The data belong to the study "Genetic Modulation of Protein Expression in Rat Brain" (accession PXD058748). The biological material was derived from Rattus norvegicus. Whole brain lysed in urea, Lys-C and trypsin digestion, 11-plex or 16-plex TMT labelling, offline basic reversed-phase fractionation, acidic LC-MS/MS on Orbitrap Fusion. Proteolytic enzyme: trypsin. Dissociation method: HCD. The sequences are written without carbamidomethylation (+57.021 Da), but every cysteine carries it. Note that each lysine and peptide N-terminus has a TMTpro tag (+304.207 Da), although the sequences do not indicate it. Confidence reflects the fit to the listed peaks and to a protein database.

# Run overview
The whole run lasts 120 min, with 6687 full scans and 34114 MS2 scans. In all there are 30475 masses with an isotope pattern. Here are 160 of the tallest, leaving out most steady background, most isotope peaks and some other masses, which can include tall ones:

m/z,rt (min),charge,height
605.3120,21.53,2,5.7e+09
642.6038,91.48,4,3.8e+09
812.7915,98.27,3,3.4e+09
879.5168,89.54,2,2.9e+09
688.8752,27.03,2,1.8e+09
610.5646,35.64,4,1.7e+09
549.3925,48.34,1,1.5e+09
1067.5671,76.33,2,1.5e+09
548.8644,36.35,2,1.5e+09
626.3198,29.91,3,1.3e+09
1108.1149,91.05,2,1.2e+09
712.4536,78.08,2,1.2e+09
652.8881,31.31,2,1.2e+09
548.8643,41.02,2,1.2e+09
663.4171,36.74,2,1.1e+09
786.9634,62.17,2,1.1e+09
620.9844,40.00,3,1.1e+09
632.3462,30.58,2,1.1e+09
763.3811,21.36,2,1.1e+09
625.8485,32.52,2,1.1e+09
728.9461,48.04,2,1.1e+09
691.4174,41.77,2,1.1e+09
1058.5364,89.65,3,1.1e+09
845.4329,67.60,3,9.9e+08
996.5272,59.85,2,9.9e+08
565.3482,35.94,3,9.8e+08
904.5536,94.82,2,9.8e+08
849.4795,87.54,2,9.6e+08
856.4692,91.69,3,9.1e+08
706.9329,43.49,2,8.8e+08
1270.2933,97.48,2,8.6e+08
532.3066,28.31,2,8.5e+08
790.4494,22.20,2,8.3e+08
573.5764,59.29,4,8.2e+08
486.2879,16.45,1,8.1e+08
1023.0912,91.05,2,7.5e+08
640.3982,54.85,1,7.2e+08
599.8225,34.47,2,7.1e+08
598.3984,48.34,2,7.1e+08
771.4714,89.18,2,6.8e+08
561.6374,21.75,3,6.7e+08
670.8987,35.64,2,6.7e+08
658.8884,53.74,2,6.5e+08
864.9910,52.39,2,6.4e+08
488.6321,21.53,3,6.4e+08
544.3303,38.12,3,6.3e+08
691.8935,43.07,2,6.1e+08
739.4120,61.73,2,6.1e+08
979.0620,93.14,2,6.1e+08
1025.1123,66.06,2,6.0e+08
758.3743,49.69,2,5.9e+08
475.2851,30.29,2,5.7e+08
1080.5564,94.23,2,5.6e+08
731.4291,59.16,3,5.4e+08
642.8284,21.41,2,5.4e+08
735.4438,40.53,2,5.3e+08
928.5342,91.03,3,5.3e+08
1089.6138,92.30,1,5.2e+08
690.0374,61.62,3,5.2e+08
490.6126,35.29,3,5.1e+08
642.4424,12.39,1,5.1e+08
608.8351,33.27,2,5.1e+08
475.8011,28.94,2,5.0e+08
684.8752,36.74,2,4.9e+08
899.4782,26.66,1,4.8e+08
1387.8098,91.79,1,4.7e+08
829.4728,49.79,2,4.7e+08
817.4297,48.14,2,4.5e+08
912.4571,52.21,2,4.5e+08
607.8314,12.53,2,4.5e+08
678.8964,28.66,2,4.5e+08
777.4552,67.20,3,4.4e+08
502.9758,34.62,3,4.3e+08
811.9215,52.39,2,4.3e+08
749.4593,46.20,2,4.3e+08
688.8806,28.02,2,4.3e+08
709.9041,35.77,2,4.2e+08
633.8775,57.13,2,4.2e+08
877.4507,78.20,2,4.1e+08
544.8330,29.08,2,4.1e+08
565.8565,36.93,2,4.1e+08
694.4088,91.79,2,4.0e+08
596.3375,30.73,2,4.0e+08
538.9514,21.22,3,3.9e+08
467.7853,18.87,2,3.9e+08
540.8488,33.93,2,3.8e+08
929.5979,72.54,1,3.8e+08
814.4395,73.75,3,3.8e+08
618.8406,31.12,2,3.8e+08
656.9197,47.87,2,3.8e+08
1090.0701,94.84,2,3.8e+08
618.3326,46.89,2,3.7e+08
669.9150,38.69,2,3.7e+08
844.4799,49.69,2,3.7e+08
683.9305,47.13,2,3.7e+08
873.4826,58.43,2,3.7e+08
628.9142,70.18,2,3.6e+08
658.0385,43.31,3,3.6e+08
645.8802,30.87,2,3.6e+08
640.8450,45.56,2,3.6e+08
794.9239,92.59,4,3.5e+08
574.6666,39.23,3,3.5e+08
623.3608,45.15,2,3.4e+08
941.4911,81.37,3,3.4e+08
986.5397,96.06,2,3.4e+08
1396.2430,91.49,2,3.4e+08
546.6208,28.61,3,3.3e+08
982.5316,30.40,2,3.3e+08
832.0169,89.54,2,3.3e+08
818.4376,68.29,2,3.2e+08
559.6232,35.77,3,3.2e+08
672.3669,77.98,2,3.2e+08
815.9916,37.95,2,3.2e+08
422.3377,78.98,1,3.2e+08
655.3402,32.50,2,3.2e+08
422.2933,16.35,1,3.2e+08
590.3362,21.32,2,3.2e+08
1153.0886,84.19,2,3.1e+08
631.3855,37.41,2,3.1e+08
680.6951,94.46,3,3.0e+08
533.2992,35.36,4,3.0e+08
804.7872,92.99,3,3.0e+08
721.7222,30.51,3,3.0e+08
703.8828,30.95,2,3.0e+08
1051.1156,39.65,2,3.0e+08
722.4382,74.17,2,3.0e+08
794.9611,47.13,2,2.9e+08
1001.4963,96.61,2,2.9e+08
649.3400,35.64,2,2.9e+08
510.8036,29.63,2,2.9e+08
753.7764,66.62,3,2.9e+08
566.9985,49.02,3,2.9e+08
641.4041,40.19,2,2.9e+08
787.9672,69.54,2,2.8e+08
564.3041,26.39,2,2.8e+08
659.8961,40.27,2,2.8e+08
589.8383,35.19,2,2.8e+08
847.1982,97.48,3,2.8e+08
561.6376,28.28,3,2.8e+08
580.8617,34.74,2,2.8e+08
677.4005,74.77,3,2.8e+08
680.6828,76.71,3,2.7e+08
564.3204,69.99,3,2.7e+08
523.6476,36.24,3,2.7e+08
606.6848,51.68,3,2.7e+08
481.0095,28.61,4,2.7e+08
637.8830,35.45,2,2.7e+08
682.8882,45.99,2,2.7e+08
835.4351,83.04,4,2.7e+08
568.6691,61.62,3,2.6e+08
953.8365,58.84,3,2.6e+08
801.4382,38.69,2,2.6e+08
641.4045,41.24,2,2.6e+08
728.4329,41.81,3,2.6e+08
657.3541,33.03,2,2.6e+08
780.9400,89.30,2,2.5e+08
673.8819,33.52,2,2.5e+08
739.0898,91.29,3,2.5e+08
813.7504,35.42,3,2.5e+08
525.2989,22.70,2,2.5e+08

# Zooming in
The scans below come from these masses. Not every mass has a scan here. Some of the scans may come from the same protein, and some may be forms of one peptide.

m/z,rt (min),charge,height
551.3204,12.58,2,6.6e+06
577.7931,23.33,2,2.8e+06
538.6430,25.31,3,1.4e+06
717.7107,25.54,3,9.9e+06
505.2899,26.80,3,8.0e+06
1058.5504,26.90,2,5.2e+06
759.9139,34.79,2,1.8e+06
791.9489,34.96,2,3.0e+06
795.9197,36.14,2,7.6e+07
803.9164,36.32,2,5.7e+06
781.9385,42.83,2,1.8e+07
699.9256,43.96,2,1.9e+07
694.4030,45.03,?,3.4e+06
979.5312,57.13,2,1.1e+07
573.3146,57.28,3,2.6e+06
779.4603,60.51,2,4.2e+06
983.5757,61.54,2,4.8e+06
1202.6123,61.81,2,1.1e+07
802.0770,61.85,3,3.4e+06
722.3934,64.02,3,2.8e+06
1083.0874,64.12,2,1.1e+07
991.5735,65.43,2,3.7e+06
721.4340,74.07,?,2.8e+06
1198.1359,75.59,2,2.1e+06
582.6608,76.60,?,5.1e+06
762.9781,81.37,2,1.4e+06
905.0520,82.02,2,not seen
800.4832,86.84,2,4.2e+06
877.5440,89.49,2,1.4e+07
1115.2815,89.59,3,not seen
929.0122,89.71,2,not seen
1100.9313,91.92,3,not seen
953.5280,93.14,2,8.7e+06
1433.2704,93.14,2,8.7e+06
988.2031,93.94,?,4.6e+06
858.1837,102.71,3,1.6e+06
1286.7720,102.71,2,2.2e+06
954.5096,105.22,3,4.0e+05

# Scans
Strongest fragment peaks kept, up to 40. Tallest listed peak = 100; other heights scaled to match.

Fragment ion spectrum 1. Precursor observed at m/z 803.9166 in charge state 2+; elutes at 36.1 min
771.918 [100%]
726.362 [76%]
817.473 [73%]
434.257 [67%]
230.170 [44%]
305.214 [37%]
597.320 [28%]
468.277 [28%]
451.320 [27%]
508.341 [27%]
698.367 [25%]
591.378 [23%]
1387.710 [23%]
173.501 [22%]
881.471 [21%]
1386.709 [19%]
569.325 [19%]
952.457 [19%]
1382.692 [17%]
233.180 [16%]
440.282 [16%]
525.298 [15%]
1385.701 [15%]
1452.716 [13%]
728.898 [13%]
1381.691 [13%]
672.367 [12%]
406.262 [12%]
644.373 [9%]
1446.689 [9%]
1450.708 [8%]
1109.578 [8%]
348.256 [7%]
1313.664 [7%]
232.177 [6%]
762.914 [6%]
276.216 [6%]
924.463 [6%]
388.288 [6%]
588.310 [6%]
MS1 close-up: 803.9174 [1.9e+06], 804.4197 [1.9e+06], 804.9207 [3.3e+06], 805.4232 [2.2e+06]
Peptide: EYEPEM[Oxidation]GK, 99%
Ion assignments: 771.918 (parent-CH4SO++), 726.362 (b3), 817.473 (y5-CH4SO), 434.257 (b1), 305.214 (whole tag), 597.320 (b2), 451.320 (y1), 508.341 (y2), 698.367 (a3), 591.378 (y3-CH4SO), 881.471 (y5), 569.325 (a2), 952.457 (b5), 406.262 (a1), 1109.578 (y7-CH4SO), 924.463 (a5)

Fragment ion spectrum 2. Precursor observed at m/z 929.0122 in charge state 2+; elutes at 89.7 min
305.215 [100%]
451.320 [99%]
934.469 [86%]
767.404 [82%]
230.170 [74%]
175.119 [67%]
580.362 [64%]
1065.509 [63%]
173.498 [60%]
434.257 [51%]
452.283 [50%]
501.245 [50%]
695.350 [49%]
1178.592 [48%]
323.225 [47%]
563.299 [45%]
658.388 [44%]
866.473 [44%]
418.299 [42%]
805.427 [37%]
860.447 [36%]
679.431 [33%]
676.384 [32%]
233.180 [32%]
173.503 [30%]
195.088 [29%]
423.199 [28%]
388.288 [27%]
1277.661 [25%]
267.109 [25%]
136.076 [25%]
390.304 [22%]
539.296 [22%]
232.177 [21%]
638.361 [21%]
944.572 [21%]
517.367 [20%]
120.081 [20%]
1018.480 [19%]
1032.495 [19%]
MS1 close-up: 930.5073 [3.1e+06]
Peptide: EELEEMLVEK, 99%
Ion assignments: 305.215 (whole tag), 451.320 (y1), 934.469 (b5), 580.362 (y2), 1065.509 (b6), 434.257 (b1), 1178.592 (b7), 563.299 (b2), 805.427 (b4), 679.431 (y3), 676.384 (b3), 1277.661 (b8)

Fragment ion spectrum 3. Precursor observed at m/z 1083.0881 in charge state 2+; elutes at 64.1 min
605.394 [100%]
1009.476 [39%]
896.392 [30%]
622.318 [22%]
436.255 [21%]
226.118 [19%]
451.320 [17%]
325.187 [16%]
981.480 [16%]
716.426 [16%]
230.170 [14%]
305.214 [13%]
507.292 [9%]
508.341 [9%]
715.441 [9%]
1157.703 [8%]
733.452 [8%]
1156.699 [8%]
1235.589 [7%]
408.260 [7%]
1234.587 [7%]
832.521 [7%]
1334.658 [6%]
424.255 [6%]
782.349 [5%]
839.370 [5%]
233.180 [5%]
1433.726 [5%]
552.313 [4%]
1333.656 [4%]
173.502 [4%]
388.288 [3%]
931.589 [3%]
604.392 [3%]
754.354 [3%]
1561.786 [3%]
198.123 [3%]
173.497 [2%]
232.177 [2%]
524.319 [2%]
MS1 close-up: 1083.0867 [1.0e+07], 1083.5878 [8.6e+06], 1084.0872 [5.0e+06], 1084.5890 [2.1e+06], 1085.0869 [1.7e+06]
Peptide: MADCGGLPQVVQPGK, 99%
Ion assignments: 605.394 (y3), 1009.476 (b7), 896.392 (b6), 622.318 (b3), 436.255 (b1), 226.118 (int PQ), 451.320 (y1), 325.187 (int PQV), 981.480 (a7), 716.426 (y4-NH3), 305.214 (whole tag), 507.292 (b2), 508.341 (y2), 715.441 (y4-H2O), 1157.703 (y8 iso1), 733.452 (y4), 1156.699 (y8), 1235.589 (b9 iso1), 408.260 (a1), 1234.587 (b9), 832.521 (y5), 424.255 (int PQVV), 782.349 (b4), 839.370 (b5), 552.313 (int PQVVQ), 1333.656 (b10), 931.589 (y6), 754.354 (a4), 198.123 (int PQ-CO)

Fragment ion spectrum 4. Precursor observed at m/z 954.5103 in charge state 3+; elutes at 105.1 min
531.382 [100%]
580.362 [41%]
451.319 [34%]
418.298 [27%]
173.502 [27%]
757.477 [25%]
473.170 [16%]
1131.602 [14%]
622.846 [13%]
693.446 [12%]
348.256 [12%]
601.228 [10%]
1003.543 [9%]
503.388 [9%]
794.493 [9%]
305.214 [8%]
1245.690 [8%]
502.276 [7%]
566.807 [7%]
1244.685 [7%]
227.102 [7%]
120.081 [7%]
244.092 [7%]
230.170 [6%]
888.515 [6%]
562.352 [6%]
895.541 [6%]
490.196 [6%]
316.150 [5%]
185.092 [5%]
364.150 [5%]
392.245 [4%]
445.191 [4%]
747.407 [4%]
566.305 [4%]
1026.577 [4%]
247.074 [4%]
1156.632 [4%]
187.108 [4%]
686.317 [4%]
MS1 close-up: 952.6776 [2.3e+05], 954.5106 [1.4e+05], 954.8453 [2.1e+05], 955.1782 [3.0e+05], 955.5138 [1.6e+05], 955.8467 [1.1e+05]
Peptide: LIPEMDQIFTDVEMTTLEK, 99%
Ion assignments: 531.382 (b2), 580.362 (y2), 451.319 (y1), 418.298 (b1), 757.477 (b4), 473.170 (int PEMD), 1131.602 (b7), 693.446 (y3), 601.228 (int PEMDQ), 1003.543 (b6), 503.388 (a2), 794.493 (y4), 305.214 (whole tag), 1245.690 (b8 iso1), 1244.685 (b8), 227.102 (int PE), 120.081 (immonium F), 244.092 (int DQ), 888.515 (b5), 562.352 (y2-H2O), 895.541 (y5), 316.150 (int TDV), 364.150 (int FTD), 445.191 (int TDVE), 1026.577 (y6), 247.074 (int MD)

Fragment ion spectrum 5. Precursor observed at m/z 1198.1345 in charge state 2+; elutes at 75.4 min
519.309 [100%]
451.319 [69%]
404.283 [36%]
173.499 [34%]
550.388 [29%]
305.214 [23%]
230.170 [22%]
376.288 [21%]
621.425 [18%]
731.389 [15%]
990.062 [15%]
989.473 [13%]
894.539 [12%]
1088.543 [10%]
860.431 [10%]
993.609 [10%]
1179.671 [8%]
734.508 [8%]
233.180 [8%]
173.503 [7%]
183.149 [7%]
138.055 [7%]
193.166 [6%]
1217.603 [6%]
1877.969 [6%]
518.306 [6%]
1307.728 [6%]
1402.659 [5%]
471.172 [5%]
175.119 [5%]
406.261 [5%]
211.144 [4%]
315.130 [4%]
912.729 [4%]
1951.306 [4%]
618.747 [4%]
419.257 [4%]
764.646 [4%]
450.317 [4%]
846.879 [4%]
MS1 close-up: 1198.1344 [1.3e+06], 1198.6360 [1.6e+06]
Peptide: VDPDEEVQGEVCLAVK, 99%
Ion assignments: 519.309 (b2), 451.319 (y1), 404.283 (b1), 550.388 (y2), 305.214 (whole tag), 376.288 (a1), 621.425 (y3), 731.389 (b4), 989.473 (b6), 894.539 (y5), 1088.543 (b7), 860.431 (b5), 993.609 (y6), 1179.671 (y8), 734.508 (y4), 1307.728 (y9), 1402.659 (b10), 471.172 (int PDEE), 315.130 (int QGE)

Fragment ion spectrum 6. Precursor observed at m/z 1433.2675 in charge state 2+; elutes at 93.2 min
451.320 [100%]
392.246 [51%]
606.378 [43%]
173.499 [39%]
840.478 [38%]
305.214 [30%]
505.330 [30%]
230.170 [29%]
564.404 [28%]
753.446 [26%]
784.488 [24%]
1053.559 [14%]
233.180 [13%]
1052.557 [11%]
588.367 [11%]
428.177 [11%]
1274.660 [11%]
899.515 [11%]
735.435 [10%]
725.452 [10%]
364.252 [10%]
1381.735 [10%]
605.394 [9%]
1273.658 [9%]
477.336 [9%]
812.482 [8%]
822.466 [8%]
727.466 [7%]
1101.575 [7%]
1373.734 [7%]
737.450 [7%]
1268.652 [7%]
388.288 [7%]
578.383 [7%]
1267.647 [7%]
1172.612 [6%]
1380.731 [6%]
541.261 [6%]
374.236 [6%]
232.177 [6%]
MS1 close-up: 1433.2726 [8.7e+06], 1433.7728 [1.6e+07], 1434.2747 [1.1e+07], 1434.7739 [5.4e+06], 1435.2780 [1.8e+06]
Peptide: SLTFSPDSQLLVTASDDGYIK, 99%
Ion assignments: 451.320 (y1), 392.246 (b1), 606.378 (b3), 840.478 (b5), 305.214 (whole tag), 505.330 (b2), 564.404 (y2), 753.446 (b4), 784.488 (y4), 1053.559 (b7 iso1), 1052.557 (b7), 588.367 (b3-H2O), 428.177 (int PDSQ), 1274.660 (y9 iso1), 899.515 (y5), 735.435 (b4-H2O), 725.452 (a4), 364.252 (a1), 1381.735 (b10 iso1), 1273.658 (y9), 477.336 (a2), 812.482 (a5), 822.466 (b5-H2O), 727.466 (y3), 1101.575 (y7), 1268.652 (b9 iso1), 578.383 (a3), 1267.647 (b9), 1172.612 (y8), 1380.731 (b10), 541.261 (int PDSQL)

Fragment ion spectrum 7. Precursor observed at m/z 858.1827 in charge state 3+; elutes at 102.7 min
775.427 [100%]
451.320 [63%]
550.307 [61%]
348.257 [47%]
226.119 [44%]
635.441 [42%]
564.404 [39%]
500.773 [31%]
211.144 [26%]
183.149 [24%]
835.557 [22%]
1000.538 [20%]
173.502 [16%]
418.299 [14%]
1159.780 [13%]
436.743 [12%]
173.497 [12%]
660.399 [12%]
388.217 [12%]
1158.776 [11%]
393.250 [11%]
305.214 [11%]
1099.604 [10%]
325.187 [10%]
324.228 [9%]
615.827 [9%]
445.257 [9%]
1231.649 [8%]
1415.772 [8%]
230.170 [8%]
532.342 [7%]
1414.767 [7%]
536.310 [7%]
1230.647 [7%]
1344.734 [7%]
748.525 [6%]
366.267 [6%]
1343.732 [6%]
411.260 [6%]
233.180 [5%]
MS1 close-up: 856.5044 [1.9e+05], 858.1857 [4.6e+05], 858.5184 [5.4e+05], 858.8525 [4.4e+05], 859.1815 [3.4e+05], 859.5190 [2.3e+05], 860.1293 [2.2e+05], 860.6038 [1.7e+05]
Peptide: INQDPQVMLAPLISIALK, 99%
Ion assignments: 775.427 (b4), 451.320 (y1), 226.119 (int PQ), 635.441 (y3), 564.404 (y2), 211.144 (int PL), 183.149 (int PL-CO), 835.557 (y5), 1000.538 (b6), 418.299 (b1), 1159.780 (y8 iso1), 660.399 (b3), 1158.776 (y8), 305.214 (whole tag), 1099.604 (b7), 325.187 (int PQV), 324.228 (int PLI), 1231.649 (b8 iso1), 1415.772 (b10 iso1), 532.342 (b2), 1414.767 (b10), 1230.647 (b8), 1344.734 (b9 iso1), 748.525 (y4), 1343.732 (b9), 411.260 (int PLIS)

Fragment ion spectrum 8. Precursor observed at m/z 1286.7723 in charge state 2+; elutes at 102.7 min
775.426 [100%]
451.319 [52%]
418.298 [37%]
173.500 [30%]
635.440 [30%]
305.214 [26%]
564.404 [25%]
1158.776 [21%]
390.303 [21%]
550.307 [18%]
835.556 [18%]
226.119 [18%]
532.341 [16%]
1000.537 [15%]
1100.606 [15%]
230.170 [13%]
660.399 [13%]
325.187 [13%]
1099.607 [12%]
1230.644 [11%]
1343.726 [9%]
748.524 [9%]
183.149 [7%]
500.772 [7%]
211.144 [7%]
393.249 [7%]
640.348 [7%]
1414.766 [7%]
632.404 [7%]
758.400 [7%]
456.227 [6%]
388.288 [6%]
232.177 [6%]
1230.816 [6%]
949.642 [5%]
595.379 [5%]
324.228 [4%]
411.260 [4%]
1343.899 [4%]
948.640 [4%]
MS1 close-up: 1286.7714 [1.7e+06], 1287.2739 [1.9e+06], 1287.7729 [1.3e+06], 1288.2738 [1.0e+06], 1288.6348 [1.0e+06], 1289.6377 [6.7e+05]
Same neutral mass as scan 7, at another charge and at about the same time. The peaks in common include scan 7's b9, b10, y1, y2, y3, y4, y5 and y8.
Peptide: INQDPQVMLAPLISIALK, 99%
Ion assignments: 775.426 (b4), 451.319 (y1), 418.298 (b1), 635.440 (y3), 305.214 (whole tag), 564.404 (y2), 1158.776 (y8), 390.303 (a1), 835.556 (y5), 226.119 (int PQ), 532.341 (b2), 1000.537 (b6), 1100.606 (b7 iso1), 660.399 (b3), 325.187 (int PQV), 1099.607 (b7), 1230.644 (b8), 1343.726 (b9), 748.524 (y4), 183.149 (int PL-CO), 211.144 (int PL), 640.348 (int PQVMLA), 1414.766 (b10), 632.404 (a3), 758.400 (b4-NH3), 456.227 (int PQVM), 949.642 (y6 iso1), 595.379 (int PLISIA), 324.228 (int PLI), 411.260 (int PLIS), 948.640 (y6)

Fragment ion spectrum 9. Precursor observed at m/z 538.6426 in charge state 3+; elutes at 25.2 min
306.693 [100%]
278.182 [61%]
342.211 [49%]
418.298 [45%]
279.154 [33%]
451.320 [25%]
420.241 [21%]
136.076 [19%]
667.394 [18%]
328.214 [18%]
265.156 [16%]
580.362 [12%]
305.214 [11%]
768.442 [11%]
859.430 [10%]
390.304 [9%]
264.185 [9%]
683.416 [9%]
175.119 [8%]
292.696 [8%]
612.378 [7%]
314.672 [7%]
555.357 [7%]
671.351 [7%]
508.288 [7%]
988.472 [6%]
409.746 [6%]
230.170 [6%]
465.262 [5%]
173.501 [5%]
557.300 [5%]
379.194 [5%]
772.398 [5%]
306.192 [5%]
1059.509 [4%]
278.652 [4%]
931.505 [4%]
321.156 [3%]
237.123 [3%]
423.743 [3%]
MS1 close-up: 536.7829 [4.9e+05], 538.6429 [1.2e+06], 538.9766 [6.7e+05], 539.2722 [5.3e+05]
Peptide: IHGAYTSEK, 99%
Ion assignments: 306.693 (b3++), 278.182 (b2++), 342.211 (b4++), 418.298 (b1), 451.320 (y1), 136.076 (immonium Y), 667.394 (y3), 580.362 (y2), 305.214 (whole tag), 768.442 (y4), 390.304 (a1), 683.416 (b4), 612.378 (b3), 555.357 (b2), 465.262 (b6-H2O++), 931.505 (y5), 423.743 (b5++)

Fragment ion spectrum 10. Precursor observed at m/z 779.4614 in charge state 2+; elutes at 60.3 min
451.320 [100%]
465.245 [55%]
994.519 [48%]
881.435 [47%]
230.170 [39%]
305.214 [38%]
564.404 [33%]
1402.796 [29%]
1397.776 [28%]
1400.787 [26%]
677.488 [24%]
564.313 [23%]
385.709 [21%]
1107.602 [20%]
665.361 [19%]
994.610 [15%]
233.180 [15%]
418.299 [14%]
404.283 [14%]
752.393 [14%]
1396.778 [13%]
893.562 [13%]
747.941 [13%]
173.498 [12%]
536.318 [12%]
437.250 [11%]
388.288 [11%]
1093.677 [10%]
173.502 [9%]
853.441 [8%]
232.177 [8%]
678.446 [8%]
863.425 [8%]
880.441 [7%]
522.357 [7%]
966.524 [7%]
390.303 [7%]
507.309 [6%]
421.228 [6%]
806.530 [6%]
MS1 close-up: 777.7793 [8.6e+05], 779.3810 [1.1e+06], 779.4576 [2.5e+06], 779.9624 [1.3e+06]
Peptide: CVTSELLK, 99%
Ion assignments: 451.320 (y1), 465.245 (b1), 994.519 (b6), 881.435 (b5), 305.214 (whole tag), 564.404 (y2), 677.488 (y3), 564.313 (b2), 1107.602 (b7), 665.361 (b3), 994.610 (y6), 752.393 (b4), 893.562 (y5), 536.318 (a2), 437.250 (a1), 1093.677 (y7), 853.441 (a5), 863.425 (b5-H2O), 966.524 (a6), 806.530 (y4)

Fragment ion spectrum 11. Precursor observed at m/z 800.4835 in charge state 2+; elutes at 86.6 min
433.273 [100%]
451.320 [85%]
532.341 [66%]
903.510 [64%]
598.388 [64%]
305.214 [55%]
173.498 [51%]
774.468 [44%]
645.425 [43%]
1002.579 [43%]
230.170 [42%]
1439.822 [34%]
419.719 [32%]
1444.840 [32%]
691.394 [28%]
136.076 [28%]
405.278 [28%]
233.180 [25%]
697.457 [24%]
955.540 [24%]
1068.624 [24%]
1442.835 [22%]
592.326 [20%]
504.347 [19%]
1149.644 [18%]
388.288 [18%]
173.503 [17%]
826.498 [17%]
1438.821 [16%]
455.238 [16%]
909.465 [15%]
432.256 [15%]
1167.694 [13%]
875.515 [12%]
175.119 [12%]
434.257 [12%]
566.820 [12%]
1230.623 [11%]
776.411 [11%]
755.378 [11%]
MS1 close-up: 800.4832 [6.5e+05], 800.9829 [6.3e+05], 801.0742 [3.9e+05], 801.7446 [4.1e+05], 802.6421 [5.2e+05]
Peptide: QVLEEVFK, 99%
Ion assignments: 433.273 (b1), 451.320 (y1), 532.341 (b2), 903.510 (b5), 598.388 (y2), 305.214 (whole tag), 774.468 (b4), 645.425 (b3), 1002.579 (b6), 405.278 (a1), 697.457 (y3), 955.540 (y5), 1068.624 (y6), 504.347 (a2), 1149.644 (b7), 826.498 (y4), 1167.694 (y7), 875.515 (a5)
Probably co-isolated: ATDVM[Oxidation]AYVAGFTVAHDVSAR, 3+, precursor 801.08. Ions: 175.119 (y1), 432.256 (y4), 592.326 (b3), 691.394 (b4), 755.378 (y7), 909.465 (b6), 1230.623 (y12)

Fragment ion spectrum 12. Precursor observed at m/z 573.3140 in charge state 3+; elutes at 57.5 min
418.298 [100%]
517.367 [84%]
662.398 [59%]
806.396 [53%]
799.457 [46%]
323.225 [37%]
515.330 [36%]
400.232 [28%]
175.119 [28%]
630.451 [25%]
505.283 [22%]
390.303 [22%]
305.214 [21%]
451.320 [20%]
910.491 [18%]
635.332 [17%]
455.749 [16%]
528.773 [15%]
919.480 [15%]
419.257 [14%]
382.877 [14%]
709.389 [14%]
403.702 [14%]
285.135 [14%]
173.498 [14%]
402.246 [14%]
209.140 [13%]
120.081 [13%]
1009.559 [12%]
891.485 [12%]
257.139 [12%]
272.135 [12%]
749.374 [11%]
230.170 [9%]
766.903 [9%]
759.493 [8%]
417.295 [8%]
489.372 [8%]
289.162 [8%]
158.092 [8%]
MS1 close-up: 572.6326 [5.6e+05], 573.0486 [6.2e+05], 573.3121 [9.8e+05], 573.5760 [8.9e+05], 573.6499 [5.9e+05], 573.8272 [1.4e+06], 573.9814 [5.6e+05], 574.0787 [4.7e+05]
Peptide: NSENGIHFLLNR, 99%
Ion assignments: 662.398 (y5), 806.396 (b5), 799.457 (y6), 515.330 (y4), 400.232 (y6++), 175.119 (y1), 305.214 (whole tag), 635.332 (b3), 528.773 (b7++), 919.480 (b6), 419.257 (b1), 285.135 (int HF), 402.246 (y3), 120.081 (immonium F), 891.485 (a6), 257.139 (int HF-CO), 272.135 (y2-NH3), 749.374 (b4), 289.162 (y2), 158.092 (y1-NH3)

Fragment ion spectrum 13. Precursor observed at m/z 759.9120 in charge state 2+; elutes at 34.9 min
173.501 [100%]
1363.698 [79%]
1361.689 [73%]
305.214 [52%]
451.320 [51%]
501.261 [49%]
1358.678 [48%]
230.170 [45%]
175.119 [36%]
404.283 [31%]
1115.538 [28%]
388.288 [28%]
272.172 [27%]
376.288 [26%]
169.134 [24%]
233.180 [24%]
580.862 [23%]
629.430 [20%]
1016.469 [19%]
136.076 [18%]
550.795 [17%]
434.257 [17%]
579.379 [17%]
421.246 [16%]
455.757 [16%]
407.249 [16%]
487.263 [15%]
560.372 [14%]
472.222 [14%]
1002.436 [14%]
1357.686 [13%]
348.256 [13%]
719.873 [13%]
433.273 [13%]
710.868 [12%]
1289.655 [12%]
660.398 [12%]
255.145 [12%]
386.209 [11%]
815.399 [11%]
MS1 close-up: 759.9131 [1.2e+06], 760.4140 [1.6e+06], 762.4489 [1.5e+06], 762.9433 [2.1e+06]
Peptide: VVNSHCVFPR, 99%
Ion assignments: 305.214 (whole tag), 501.261 (b6++), 175.119 (y1), 404.283 (b1), 1115.538 (y9), 272.172 (y2), 376.288 (a1), 1016.469 (y8), 550.795 (b7++), 421.246 (b5++), 255.145 (y2-NH3), 815.399 (y6)

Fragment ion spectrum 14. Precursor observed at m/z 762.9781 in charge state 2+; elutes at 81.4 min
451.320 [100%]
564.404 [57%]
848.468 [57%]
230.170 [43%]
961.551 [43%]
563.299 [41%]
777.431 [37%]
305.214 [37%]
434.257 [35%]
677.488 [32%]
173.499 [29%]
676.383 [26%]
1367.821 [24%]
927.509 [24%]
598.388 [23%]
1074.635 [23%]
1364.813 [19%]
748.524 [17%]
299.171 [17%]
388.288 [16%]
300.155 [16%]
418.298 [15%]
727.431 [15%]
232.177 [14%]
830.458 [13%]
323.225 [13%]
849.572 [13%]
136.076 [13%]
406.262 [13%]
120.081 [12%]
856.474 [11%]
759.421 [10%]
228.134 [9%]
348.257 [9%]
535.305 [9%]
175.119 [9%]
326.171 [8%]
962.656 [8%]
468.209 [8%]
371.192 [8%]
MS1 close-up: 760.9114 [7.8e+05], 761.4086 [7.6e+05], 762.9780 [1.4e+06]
Peptide: EELTAILK, 99%
Ion assignments: 451.320 (y1), 564.404 (y2), 848.468 (b5), 961.551 (b6), 563.299 (b2), 777.431 (b4), 305.214 (whole tag), 434.257 (b1), 677.488 (y3), 676.383 (b3), 1074.635 (b7), 748.524 (y4), 830.458 (b5-H2O), 849.572 (y5), 406.262 (a1), 759.421 (b4-H2O), 535.305 (a2), 962.656 (y6)

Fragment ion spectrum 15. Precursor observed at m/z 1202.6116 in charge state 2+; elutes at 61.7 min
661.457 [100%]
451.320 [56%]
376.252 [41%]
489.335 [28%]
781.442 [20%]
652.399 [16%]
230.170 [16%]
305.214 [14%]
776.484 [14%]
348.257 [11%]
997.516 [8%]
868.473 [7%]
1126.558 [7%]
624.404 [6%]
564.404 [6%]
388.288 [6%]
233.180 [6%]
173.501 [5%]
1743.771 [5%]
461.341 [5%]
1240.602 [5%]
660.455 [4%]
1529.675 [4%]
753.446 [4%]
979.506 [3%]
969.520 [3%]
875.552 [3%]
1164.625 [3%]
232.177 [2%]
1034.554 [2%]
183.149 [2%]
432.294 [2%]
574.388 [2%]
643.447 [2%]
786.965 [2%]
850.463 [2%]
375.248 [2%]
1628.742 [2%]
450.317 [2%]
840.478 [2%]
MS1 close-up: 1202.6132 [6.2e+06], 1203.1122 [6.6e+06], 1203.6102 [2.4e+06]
Peptide: ALYESEENCEVDPIK, 99%
Ion assignments: 661.457 (y3), 451.320 (y1), 376.252 (b1), 489.335 (b2), 781.442 (b4), 652.399 (b3), 305.214 (whole tag), 776.484 (y4), 348.257 (a1), 997.516 (b6), 868.473 (b5), 1126.558 (b7), 624.404 (a3), 564.404 (y2), 1743.771 (b12), 461.341 (a2), 1240.602 (b8), 1529.675 (b10), 753.446 (a4), 979.506 (b6-H2O), 969.520 (a6), 875.552 (y5), 1164.625 (y7), 643.447 (y3-H2O), 850.463 (b5-H2O), 1628.742 (b11), 840.478 (a5)

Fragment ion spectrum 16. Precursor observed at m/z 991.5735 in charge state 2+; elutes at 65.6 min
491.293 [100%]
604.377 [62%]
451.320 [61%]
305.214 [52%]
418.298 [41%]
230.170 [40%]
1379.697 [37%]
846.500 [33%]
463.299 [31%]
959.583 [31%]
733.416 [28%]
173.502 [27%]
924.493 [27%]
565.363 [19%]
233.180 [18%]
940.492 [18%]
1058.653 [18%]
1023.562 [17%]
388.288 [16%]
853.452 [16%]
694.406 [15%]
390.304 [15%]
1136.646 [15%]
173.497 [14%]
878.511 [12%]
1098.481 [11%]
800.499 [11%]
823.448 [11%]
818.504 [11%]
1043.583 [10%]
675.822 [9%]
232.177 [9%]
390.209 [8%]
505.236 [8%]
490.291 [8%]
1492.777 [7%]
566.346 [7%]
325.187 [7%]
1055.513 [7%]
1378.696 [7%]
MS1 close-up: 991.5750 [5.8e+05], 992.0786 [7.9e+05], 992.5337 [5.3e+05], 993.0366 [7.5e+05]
Peptide: LGGSNILVTEENK, 99%
Ion assignments: 451.320 (y1), 305.214 (whole tag), 418.298 (b1), 846.500 (b6), 959.583 (b7), 733.416 (b5), 924.493 (y5), 565.363 (y2), 1058.653 (b8), 1023.562 (y6), 694.406 (y3), 390.304 (a1), 1136.646 (y7), 823.448 (y4), 818.504 (a6)
Probably co-isolated: WLPVQDSGTEDK, 2+, precursor 992.04. Ions: 566.346 (y2), 604.377 (b2), 800.499 (b4), 853.452 (y5), 940.492 (y6), 1043.583 (b6), 1055.513 (y7), 1379.697 (y10), 1492.777 (y11)

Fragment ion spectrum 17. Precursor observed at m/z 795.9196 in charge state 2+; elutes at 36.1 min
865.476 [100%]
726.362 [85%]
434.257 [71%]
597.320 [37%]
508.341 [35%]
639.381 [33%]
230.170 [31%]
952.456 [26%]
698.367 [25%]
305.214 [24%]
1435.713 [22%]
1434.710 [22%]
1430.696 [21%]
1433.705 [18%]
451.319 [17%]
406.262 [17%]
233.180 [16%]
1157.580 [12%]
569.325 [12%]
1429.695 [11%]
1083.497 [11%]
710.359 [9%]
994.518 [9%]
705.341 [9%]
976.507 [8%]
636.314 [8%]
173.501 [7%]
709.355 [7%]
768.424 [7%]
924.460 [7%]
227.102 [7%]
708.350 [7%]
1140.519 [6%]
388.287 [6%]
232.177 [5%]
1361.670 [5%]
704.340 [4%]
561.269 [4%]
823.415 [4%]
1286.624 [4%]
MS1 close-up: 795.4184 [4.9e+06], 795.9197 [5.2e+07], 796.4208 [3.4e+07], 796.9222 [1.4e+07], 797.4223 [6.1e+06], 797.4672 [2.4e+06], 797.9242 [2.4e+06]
Relative to scan 1, this peptide measures about 15.99 Da lighter. Shared peaks include scan 1's b1, b2, b3, b5, y1 and y2. Moved by the same mass: that scan's y5 to 865.476.
Peptide: EYEPEMGK, 99%
Ion assignments: 865.476 (y5), 726.362 (b3), 434.257 (b1), 597.320 (b2), 508.341 (y2), 639.381 (y3), 952.456 (b5), 698.367 (a3), 305.214 (whole tag), 451.319 (y1), 406.262 (a1), 1157.580 (y7), 569.325 (a2), 1083.497 (b6), 994.518 (y6), 976.507 (y6-H2O), 768.424 (y4), 924.460 (a5), 227.102 (int EP), 708.350 (b3-H2O), 1140.519 (b7), 823.415 (b4)

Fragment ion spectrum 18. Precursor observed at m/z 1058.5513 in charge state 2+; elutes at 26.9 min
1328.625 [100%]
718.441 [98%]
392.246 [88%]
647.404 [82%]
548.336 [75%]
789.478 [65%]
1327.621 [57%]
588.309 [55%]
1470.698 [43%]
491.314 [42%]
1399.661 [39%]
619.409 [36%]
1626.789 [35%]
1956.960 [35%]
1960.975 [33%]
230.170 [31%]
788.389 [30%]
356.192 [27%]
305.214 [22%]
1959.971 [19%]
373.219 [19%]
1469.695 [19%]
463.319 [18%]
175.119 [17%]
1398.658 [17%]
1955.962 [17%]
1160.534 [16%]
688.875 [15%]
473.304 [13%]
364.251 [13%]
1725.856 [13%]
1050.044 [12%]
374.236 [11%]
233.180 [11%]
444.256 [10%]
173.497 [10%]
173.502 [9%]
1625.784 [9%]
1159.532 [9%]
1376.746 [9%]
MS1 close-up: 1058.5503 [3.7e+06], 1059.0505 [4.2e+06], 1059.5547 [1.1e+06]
Peptide: SVGVAAPAGGQEAEGSAPTR, 99%
Ion assignments: 718.441 (b5), 392.246 (b1), 647.404 (b4), 548.336 (b3), 789.478 (b6), 1327.621 (y14), 588.309 (y6), 491.314 (b2), 619.409 (a4), 788.389 (y8), 356.192 (y3-NH3), 305.214 (whole tag), 373.219 (y3), 1469.695 (y16), 463.319 (a2), 175.119 (y1), 1398.658 (y15), 473.304 (b2-H2O), 364.251 (a1), 1725.856 (b17-H2O), 1050.044 (parent-NH3++), 444.256 (y4), 1625.784 (y18), 1159.532 (y12)

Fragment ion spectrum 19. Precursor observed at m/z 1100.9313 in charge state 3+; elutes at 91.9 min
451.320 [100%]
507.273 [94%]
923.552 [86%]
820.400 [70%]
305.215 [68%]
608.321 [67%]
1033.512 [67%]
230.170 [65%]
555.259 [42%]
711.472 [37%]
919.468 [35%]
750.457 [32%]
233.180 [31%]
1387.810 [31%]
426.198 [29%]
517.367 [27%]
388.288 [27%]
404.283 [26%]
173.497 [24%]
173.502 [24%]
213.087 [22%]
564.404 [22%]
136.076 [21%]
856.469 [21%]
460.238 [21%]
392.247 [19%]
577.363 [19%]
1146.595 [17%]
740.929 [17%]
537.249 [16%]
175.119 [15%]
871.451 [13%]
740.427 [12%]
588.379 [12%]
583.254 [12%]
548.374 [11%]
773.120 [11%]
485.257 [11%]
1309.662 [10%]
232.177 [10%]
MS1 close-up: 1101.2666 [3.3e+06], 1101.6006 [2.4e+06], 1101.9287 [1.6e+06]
Peptide: SDTPDVNIYYTLDGSKPDFLK, 99%
Ion assignments: 451.320 (y1), 507.273 (b2), 923.552 (y5), 820.400 (b5), 305.215 (whole tag), 608.321 (b3), 1033.512 (b7), 711.472 (y3), 919.468 (b6), 750.457 (y8++), 426.198 (int PDVN), 213.087 (int PD), 564.404 (y2), 136.076 (immonium Y), 392.247 (b1), 577.363 (int GSK), 1146.595 (b8), 1309.662 (b9)

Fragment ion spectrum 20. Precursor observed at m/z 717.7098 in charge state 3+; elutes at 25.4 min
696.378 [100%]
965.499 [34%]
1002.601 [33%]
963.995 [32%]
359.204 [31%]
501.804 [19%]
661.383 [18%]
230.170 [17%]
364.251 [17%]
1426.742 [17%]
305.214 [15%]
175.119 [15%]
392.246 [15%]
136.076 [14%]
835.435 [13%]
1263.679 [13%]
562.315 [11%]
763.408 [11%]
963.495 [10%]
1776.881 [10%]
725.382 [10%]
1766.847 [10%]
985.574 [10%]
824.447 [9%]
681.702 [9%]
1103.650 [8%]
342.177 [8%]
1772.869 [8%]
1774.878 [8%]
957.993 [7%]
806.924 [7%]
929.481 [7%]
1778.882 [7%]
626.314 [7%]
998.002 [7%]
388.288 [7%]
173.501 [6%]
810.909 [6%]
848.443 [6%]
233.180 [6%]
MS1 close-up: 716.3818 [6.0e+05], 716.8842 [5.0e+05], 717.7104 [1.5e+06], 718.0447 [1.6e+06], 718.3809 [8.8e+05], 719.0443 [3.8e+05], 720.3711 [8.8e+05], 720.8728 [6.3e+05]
Peptide: SM[Oxidation]SVYCTPNKPSR, 99%
Ion assignments: 696.378 (parent-CH4SO+++), 1002.601 (y6), 359.204 (y3), 501.804 (y6++), 661.383 (b4-CH4SO), 364.251 (a1), 1426.742 (y9), 305.214 (whole tag), 175.119 (y1), 392.246 (b1), 136.076 (immonium Y), 1263.679 (y8), 562.315 (b3-CH4SO), 763.408 (y10++), 725.382 (b4), 985.574 (y6-NH3), 824.447 (b5-CH4SO), 1103.650 (y7), 342.177 (y3-NH3), 806.924 (y11++), 626.314 (b3)

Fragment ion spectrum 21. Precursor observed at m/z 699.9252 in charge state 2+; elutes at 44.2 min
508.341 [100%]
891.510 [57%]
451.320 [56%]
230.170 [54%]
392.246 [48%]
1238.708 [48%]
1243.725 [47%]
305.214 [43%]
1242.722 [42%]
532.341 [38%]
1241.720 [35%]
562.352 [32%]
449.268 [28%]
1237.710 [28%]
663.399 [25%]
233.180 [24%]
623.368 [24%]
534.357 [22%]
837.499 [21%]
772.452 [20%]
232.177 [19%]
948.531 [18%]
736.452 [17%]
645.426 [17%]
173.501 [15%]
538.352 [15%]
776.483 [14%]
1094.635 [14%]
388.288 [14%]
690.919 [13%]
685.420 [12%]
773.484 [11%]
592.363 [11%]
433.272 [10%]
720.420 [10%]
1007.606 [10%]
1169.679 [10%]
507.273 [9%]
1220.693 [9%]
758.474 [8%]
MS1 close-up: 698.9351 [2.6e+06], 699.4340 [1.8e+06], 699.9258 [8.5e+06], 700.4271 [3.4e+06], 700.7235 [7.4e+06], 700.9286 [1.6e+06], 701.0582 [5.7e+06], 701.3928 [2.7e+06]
Peptide: SGITLDGK, 99%
Ion assignments: 508.341 (y2), 891.510 (b6), 451.320 (y1), 392.246 (b1), 305.214 (whole tag), 562.352 (b3), 449.268 (b2), 663.399 (b4), 623.368 (y3), 534.357 (a3), 837.499 (y5), 948.531 (b7), 736.452 (y4), 776.483 (b5), 690.919 (parent-H2O++), 1007.606 (y7), 758.474 (b5-H2O)
Probably co-isolated: AGVIQTSTEHSFSK, 3+, precursor 700.72. Ions: 433.272 (b2), 532.341 (b3), 538.352 (y2), 645.426 (b4), 685.420 (y3), 772.452 (y4), 773.484 (b5)

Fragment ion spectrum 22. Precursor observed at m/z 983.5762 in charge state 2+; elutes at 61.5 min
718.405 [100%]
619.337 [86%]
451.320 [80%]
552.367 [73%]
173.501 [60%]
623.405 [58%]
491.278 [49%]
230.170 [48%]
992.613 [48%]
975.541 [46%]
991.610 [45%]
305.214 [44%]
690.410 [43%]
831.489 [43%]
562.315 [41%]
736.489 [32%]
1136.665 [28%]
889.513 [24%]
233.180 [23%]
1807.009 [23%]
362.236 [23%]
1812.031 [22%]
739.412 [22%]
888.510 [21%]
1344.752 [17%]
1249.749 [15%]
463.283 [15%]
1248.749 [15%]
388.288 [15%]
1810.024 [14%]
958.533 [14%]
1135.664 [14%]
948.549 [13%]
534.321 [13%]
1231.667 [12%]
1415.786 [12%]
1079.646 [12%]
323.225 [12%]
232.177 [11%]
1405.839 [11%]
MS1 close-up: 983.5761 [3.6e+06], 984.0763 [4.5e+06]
Peptide: GEAGVLGSPSALATK, 99%
Ion assignments: 718.405 (b5), 619.337 (b4), 451.320 (y1), 552.367 (y2), 623.405 (y3), 491.278 (b2), 992.613 (y7 iso1), 975.541 (b8), 991.610 (y7), 305.214 (whole tag), 690.410 (a5), 831.489 (b6), 562.315 (b3), 736.489 (y4), 362.236 (b1), 888.510 (b7), 1249.749 (y10 iso1), 463.283 (a2), 1248.749 (y10), 1135.664 (y9), 534.321 (a3)

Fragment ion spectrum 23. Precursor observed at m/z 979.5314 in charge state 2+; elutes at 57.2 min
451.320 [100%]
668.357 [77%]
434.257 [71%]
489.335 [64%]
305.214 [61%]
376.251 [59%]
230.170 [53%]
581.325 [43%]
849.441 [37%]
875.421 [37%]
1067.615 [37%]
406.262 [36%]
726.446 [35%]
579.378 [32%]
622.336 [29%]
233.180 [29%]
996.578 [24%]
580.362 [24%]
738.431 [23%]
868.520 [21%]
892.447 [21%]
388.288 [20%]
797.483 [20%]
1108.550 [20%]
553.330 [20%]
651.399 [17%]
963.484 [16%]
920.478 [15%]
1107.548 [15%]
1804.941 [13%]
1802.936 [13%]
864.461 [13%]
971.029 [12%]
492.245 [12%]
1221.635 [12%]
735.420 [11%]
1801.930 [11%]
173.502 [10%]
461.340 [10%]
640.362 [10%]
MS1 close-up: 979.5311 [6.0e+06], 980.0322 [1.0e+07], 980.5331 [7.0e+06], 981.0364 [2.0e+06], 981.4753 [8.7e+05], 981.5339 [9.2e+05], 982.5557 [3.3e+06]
Peptide: TSELEDQLSAEK, 99%
Ion assignments: 451.320 (y1), 305.214 (whole tag), 406.262 (b1), 622.336 (b3), 580.362 (y2), 738.431 (y4), 1108.550 (b7 iso1), 651.399 (y3), 1107.548 (b7), 864.461 (b5), 735.420 (b4)

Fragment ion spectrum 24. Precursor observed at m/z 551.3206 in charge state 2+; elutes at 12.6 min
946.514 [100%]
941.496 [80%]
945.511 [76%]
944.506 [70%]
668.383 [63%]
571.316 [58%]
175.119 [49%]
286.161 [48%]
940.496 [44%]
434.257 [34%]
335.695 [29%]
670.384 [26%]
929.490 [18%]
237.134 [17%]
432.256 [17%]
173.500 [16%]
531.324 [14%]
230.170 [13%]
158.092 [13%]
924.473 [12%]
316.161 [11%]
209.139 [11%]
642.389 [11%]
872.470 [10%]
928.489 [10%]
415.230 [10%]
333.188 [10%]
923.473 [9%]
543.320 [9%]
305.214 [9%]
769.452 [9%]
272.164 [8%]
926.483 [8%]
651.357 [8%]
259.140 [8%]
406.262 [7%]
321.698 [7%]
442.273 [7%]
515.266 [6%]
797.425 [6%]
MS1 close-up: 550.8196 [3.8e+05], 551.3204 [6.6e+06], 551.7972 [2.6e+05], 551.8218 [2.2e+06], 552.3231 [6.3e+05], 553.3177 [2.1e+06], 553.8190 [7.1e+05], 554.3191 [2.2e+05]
Peptide: EHVVGTR, 99%
Ion assignments: 668.383 (y6), 571.316 (b2), 175.119 (y1), 434.257 (b1), 670.384 (b3), 432.256 (y4), 531.324 (y5), 158.092 (y1-NH3), 316.161 (y3-NH3), 642.389 (a3), 415.230 (y4-NH3), 333.188 (y3), 543.320 (a2), 305.214 (whole tag), 769.452 (b4), 651.357 (y6-NH3), 259.140 (y2-NH3), 406.262 (a1)

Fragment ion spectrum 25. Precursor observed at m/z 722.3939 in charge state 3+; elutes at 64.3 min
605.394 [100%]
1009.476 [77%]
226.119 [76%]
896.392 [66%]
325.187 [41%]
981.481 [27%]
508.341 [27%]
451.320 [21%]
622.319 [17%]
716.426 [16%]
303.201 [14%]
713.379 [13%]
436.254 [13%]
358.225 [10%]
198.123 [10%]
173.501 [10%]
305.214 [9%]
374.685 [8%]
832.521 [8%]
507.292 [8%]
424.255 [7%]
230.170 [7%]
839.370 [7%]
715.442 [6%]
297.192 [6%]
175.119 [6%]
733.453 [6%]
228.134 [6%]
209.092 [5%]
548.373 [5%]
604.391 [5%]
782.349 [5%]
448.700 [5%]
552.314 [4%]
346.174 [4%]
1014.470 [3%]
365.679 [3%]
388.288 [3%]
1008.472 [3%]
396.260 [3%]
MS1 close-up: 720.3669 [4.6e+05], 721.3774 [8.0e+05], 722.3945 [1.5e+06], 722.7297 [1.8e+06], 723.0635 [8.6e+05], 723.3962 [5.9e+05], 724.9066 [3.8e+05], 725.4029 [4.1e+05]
Same neutral mass as scan 3, in a different charge state and at about the same time. The peaks in common include scan 3's b5, b6, b7, y1, y2, y3, y4 and y5.
Peptide: MADCGGLPQVVQPGK, 99%
Ion assignments: 605.394 (y3), 1009.476 (b7), 226.119 (int PQ), 896.392 (b6), 325.187 (int PQV), 981.481 (a7), 508.341 (y2), 451.320 (y1), 622.319 (b3), 716.426 (y4-NH3), 303.201 (y3++), 436.254 (b1), 198.123 (int PQ-CO), 305.214 (whole tag), 832.521 (y5), 507.292 (b2), 424.255 (int PQVV), 839.370 (b5), 715.442 (y4-H2O), 733.453 (y4), 228.134 (int QV), 782.349 (b4), 552.314 (int PQVVQ)

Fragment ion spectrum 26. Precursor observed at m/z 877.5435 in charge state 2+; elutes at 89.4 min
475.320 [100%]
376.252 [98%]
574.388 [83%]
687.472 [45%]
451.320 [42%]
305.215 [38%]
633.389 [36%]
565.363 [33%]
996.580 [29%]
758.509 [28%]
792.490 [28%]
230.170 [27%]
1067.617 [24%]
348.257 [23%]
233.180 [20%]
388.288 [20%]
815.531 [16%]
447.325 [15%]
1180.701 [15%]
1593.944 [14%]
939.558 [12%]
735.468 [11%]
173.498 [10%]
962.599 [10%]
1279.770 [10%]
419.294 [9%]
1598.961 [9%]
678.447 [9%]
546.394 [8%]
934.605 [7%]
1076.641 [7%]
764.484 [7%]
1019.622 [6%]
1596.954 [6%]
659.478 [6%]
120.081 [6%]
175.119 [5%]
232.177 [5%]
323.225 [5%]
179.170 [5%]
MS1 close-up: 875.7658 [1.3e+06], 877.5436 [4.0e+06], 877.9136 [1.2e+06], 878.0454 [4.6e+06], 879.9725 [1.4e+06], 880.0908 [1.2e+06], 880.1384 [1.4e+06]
Peptide: AVVLAGFGGLNK, 99%
Ion assignments: 475.320 (b2), 376.252 (b1), 574.388 (b3), 687.472 (b4), 451.320 (y1), 305.215 (whole tag), 565.363 (y2), 996.580 (y7), 758.509 (b5), 792.490 (y5), 1067.617 (y8), 348.257 (a1), 815.531 (b6), 447.325 (a2), 1180.701 (y9), 939.558 (y6), 735.468 (y4), 962.599 (b7), 1279.770 (y10), 678.447 (y3), 546.394 (a3), 934.605 (a7), 1076.641 (b9), 1019.622 (b8), 659.478 (a4), 120.081 (immonium F)

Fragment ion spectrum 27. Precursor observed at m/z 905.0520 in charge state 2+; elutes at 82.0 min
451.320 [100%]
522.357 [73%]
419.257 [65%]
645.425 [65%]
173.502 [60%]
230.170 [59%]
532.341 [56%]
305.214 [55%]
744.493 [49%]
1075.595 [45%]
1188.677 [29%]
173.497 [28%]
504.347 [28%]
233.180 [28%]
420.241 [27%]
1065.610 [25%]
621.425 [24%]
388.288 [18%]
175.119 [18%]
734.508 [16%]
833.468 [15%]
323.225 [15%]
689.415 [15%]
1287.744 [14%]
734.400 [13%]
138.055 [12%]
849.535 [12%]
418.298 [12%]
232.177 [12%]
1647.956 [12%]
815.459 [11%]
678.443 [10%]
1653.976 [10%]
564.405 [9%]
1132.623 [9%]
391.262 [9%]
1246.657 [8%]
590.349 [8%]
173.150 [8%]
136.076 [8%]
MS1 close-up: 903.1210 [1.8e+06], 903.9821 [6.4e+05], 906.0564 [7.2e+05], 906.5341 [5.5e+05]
Peptide: NILVSEDLVAK, 99%
Ion assignments: 451.320 (y1), 522.357 (y2), 419.257 (b1), 645.425 (b3), 532.341 (b2), 305.214 (whole tag), 744.493 (b4), 1075.595 (b7), 1188.677 (b8), 504.347 (a2), 1065.610 (y7), 621.425 (y3), 734.508 (y4), 1287.744 (b9), 849.535 (y5), 391.262 (a1)

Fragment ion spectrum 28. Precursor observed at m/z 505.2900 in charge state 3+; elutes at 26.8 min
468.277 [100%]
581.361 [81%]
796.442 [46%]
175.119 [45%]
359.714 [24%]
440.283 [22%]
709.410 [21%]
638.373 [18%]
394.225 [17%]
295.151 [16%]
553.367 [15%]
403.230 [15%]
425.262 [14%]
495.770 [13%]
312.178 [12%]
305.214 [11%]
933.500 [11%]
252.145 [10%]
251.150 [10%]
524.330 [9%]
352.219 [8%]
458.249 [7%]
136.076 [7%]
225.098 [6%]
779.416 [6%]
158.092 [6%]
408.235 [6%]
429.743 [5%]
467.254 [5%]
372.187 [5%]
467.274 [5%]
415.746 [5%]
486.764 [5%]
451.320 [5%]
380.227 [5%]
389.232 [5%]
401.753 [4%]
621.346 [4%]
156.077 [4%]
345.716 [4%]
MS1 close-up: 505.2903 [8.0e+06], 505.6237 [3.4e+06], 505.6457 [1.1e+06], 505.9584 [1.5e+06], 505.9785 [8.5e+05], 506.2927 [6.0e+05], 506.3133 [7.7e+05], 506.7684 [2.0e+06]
Peptide: YIHSANVLHR, 99%
Ion assignments: 468.277 (b1), 581.361 (b2), 796.442 (y7), 175.119 (y1), 359.714 (b3++), 440.283 (a1), 709.410 (y6), 638.373 (y5), 394.225 (b4-H2O++), 295.151 (y2-NH3), 553.367 (a2), 403.230 (b4++), 425.262 (y3), 495.770 (b6++), 312.178 (y2), 305.214 (whole tag), 933.500 (y8), 251.150 (int IH), 524.330 (y4), 458.249 (y8-H2O++), 136.076 (immonium Y), 225.098 (int HS), 779.416 (y7-NH3), 158.092 (y1-NH3), 408.235 (y3-NH3), 429.743 (b5-H2O++), 467.254 (y8++), 372.187 (int SANV), 486.764 (b6-H2O++), 621.346 (y5-NH3)

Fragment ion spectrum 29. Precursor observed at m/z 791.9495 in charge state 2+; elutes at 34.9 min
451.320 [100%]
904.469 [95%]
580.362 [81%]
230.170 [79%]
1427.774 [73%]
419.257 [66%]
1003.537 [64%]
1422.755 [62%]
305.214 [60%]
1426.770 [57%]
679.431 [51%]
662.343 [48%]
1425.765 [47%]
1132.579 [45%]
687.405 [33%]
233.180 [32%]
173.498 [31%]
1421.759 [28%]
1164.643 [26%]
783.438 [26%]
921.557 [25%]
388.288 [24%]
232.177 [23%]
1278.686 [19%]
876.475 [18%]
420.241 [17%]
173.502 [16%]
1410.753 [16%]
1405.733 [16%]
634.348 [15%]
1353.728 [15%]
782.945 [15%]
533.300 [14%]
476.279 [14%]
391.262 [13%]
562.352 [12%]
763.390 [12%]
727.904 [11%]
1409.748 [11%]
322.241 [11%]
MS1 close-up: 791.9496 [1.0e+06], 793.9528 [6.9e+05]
Peptide: NGGEELVEK, 99%
Ion assignments: 451.320 (y1), 904.469 (b6), 580.362 (y2), 419.257 (b1), 1003.537 (b7), 305.214 (whole tag), 679.431 (y3), 662.343 (b4), 1132.579 (b8), 1164.643 (y8), 783.438 (parent-NH3++), 921.557 (y5), 876.475 (a6), 634.348 (a4), 782.945 (parent-H2O++), 533.300 (b3), 476.279 (b2), 391.262 (a1), 562.352 (y2-H2O)

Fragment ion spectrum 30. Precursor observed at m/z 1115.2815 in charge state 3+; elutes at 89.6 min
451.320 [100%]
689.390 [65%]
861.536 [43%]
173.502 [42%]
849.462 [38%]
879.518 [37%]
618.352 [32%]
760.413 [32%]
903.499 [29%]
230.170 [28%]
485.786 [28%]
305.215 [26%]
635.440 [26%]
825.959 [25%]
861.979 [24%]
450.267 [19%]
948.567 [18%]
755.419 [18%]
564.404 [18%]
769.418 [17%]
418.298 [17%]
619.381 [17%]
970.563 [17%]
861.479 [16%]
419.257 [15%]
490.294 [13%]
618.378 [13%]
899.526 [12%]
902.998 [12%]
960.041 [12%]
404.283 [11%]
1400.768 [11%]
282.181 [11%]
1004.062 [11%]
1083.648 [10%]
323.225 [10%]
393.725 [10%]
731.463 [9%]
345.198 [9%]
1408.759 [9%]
Peptide: NAQAPLALTESHLATLASSSQSPEAIK, 99%
Ion assignments: 451.320 (y1), 689.390 (b4), 861.536 (y5), 618.352 (b3), 760.413 (b12-H2O++), 305.215 (whole tag), 635.440 (y3), 825.959 (b13++), 861.979 (b14++ iso1), 948.567 (y6), 564.404 (y2), 769.418 (b12++), 970.563 (b7), 861.479 (b14++), 419.257 (b1), 490.294 (b2), 899.526 (b6), 902.998 (b15-H2O++), 1400.768 (b11), 282.181 (int APL), 1004.062 (b17++), 1083.648 (b8), 1408.759 (y11)

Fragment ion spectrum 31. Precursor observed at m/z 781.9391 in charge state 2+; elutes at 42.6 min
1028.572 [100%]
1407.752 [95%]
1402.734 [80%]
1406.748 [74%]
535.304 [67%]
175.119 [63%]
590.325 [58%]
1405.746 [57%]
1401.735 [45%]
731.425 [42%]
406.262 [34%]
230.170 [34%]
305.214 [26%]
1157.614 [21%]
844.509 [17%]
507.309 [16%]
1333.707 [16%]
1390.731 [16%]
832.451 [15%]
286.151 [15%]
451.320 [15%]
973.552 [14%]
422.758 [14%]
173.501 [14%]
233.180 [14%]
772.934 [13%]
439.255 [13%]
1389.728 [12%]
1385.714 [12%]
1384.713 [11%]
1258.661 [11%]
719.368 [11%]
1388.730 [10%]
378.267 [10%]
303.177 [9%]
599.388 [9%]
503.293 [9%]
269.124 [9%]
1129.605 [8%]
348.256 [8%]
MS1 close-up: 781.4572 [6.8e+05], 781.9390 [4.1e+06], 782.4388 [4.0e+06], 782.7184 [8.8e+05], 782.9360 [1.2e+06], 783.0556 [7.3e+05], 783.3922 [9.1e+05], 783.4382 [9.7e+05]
Peptide: TEPVLESSLQR, 99%
Ion assignments: 1028.572 (y9), 535.304 (b2), 175.119 (y1), 590.325 (y5), 731.425 (b4), 406.262 (b1), 305.214 (whole tag), 1157.614 (y10), 844.509 (b5), 507.309 (a2), 832.451 (y7), 286.151 (y2-NH3), 973.552 (b6), 772.934 (parent-H2O++), 439.255 (int EPVL), 719.368 (y6), 378.267 (a1), 303.177 (y2), 503.293 (y4), 1129.605 (b8-H2O)

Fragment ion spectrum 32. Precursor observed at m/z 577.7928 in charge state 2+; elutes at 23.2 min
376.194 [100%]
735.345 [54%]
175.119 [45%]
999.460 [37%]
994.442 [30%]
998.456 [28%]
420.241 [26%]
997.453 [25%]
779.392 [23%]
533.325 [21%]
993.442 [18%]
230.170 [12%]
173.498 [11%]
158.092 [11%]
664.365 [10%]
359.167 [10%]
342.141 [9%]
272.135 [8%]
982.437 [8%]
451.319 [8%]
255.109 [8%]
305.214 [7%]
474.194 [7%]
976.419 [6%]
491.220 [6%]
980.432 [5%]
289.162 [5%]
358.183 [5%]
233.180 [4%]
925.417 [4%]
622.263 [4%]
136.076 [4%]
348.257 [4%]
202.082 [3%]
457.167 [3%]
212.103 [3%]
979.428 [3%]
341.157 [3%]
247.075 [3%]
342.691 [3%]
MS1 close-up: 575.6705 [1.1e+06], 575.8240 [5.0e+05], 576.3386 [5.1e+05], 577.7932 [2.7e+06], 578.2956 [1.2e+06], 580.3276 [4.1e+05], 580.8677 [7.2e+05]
Peptide: DLMDSNR, 99%
Ion assignments: 376.194 (y3), 735.345 (y6), 175.119 (y1), 420.241 (b1), 779.392 (b4), 533.325 (b2), 158.092 (y1-NH3), 664.365 (b3), 359.167 (y3-NH3), 272.135 (y2-NH3), 305.214 (whole tag), 474.194 (y4-NH3), 491.220 (y4), 289.162 (y2), 358.183 (y3-H2O), 622.263 (y5), 202.082 (int SN), 247.075 (int MD)

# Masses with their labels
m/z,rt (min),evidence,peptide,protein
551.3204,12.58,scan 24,EHVVGTR,Lamb2
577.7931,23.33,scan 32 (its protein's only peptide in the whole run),DLMDSNR,Rasgrf1 (rests on one peptide)
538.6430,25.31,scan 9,IHGAYTSEK,Gnl1
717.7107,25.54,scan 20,SM[Oxidation]SVYCTPNKPSR,Atp2a2
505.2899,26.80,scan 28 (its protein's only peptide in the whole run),YIHSANVLHR,Mapk1 (or a close relative) (rests on one peptide)
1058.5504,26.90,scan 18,SVGVAAPAGGQEAEGSAPTR,Matk
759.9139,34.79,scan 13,VVNSHCVFPR,Syngap1
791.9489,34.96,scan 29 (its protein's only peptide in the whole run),NGGEELVEK,Ilkap (rests on one peptide)
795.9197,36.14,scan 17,EYEPEMGK,Atp2a2 (or a close relative)
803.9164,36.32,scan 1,EYEPEM[Oxidation]GK,Atp2a2 (or a close relative)
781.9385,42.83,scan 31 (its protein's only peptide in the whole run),TEPVLESSLQR,Tnik (rests on one peptide)
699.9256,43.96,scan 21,SGITLDGK,Mthfd1l
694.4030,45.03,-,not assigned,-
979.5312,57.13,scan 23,TSELEDQLSAEK,Cttnbp2
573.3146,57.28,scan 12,NSENGIHFLLNR,Grsf1
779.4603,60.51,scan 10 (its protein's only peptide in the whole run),CVTSELLK,Eif3g (rests on one peptide)
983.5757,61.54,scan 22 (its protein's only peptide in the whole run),GEAGVLGSPSALATK,Myo9a (rests on one peptide)
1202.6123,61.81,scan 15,ALYESEENCEVDPIK,Syngap1
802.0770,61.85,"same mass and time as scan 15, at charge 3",ALYESEENCEVDPIK,Syngap1
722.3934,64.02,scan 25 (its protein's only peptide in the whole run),MADCGGLPQVVQPGK,Ndrg3 (rests on one peptide)
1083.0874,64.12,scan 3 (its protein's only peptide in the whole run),MADCGGLPQVVQPGK,Ndrg3 (rests on one peptide)
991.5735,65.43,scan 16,LGGSNILVTEENK,Wwp1
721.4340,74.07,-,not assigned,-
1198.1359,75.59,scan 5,VDPDEEVQGEVCLAVK,Rasal1
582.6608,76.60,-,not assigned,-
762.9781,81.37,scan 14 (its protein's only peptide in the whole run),EELTAILK,Chd2 (rests on one peptide)
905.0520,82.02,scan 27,NILVSEDLVAK,Matk
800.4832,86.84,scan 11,QVLEEVFK,Wdfy3
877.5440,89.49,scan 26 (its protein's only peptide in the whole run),AVVLAGFGGLNK,Vat1l (rests on one peptide)
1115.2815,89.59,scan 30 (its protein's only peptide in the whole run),NAQAPLALTESHLATLASSSQSPEAIK,Birc6 (rests on one peptide)
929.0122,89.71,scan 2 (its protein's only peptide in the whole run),EELEEMLVEK,Mrps9 (rests on one peptide)
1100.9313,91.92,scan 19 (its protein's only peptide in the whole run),SDTPDVNIYYTLDGSKPDFLK,Dzank1 (rests on one peptide)
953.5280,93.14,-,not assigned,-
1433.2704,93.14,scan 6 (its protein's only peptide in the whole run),SLTFSPDSQLLVTASDDGYIK,Skic8 (rests on one peptide)
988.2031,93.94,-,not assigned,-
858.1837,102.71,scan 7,INQDPQVMLAPLISIALK,Pgm1
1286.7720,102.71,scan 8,INQDPQVMLAPLISIALK,Pgm1
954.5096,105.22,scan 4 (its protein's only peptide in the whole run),LIPEMDQIFTDVEMTTLEK,Hyou1 (rests on one peptide)

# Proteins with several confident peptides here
- Scans 1, 17 and 20: 2 peptides of Sarcoplasmic/endoplasmic reticulum calcium ATPase 2 (Atp2a2, P11507). These scans cover residues 121-128 and 493-505 of its 1043 residues. 1 of the peptides could also come from a close relative.
- Scans 13 and 15: 2 peptides of Ras/Rap GTPase-activating protein SynGAP (Syngap1, Q9QUH6). These scans cover residues 516-530 and 554-563 of its 1308 residues.
- Scans 18 and 27: 2 peptides of Megakaryocyte-associated tyrosine-protein kinase (Matk, P41243). These scans cover residues 316-326 and 444-463 of its 467 residues.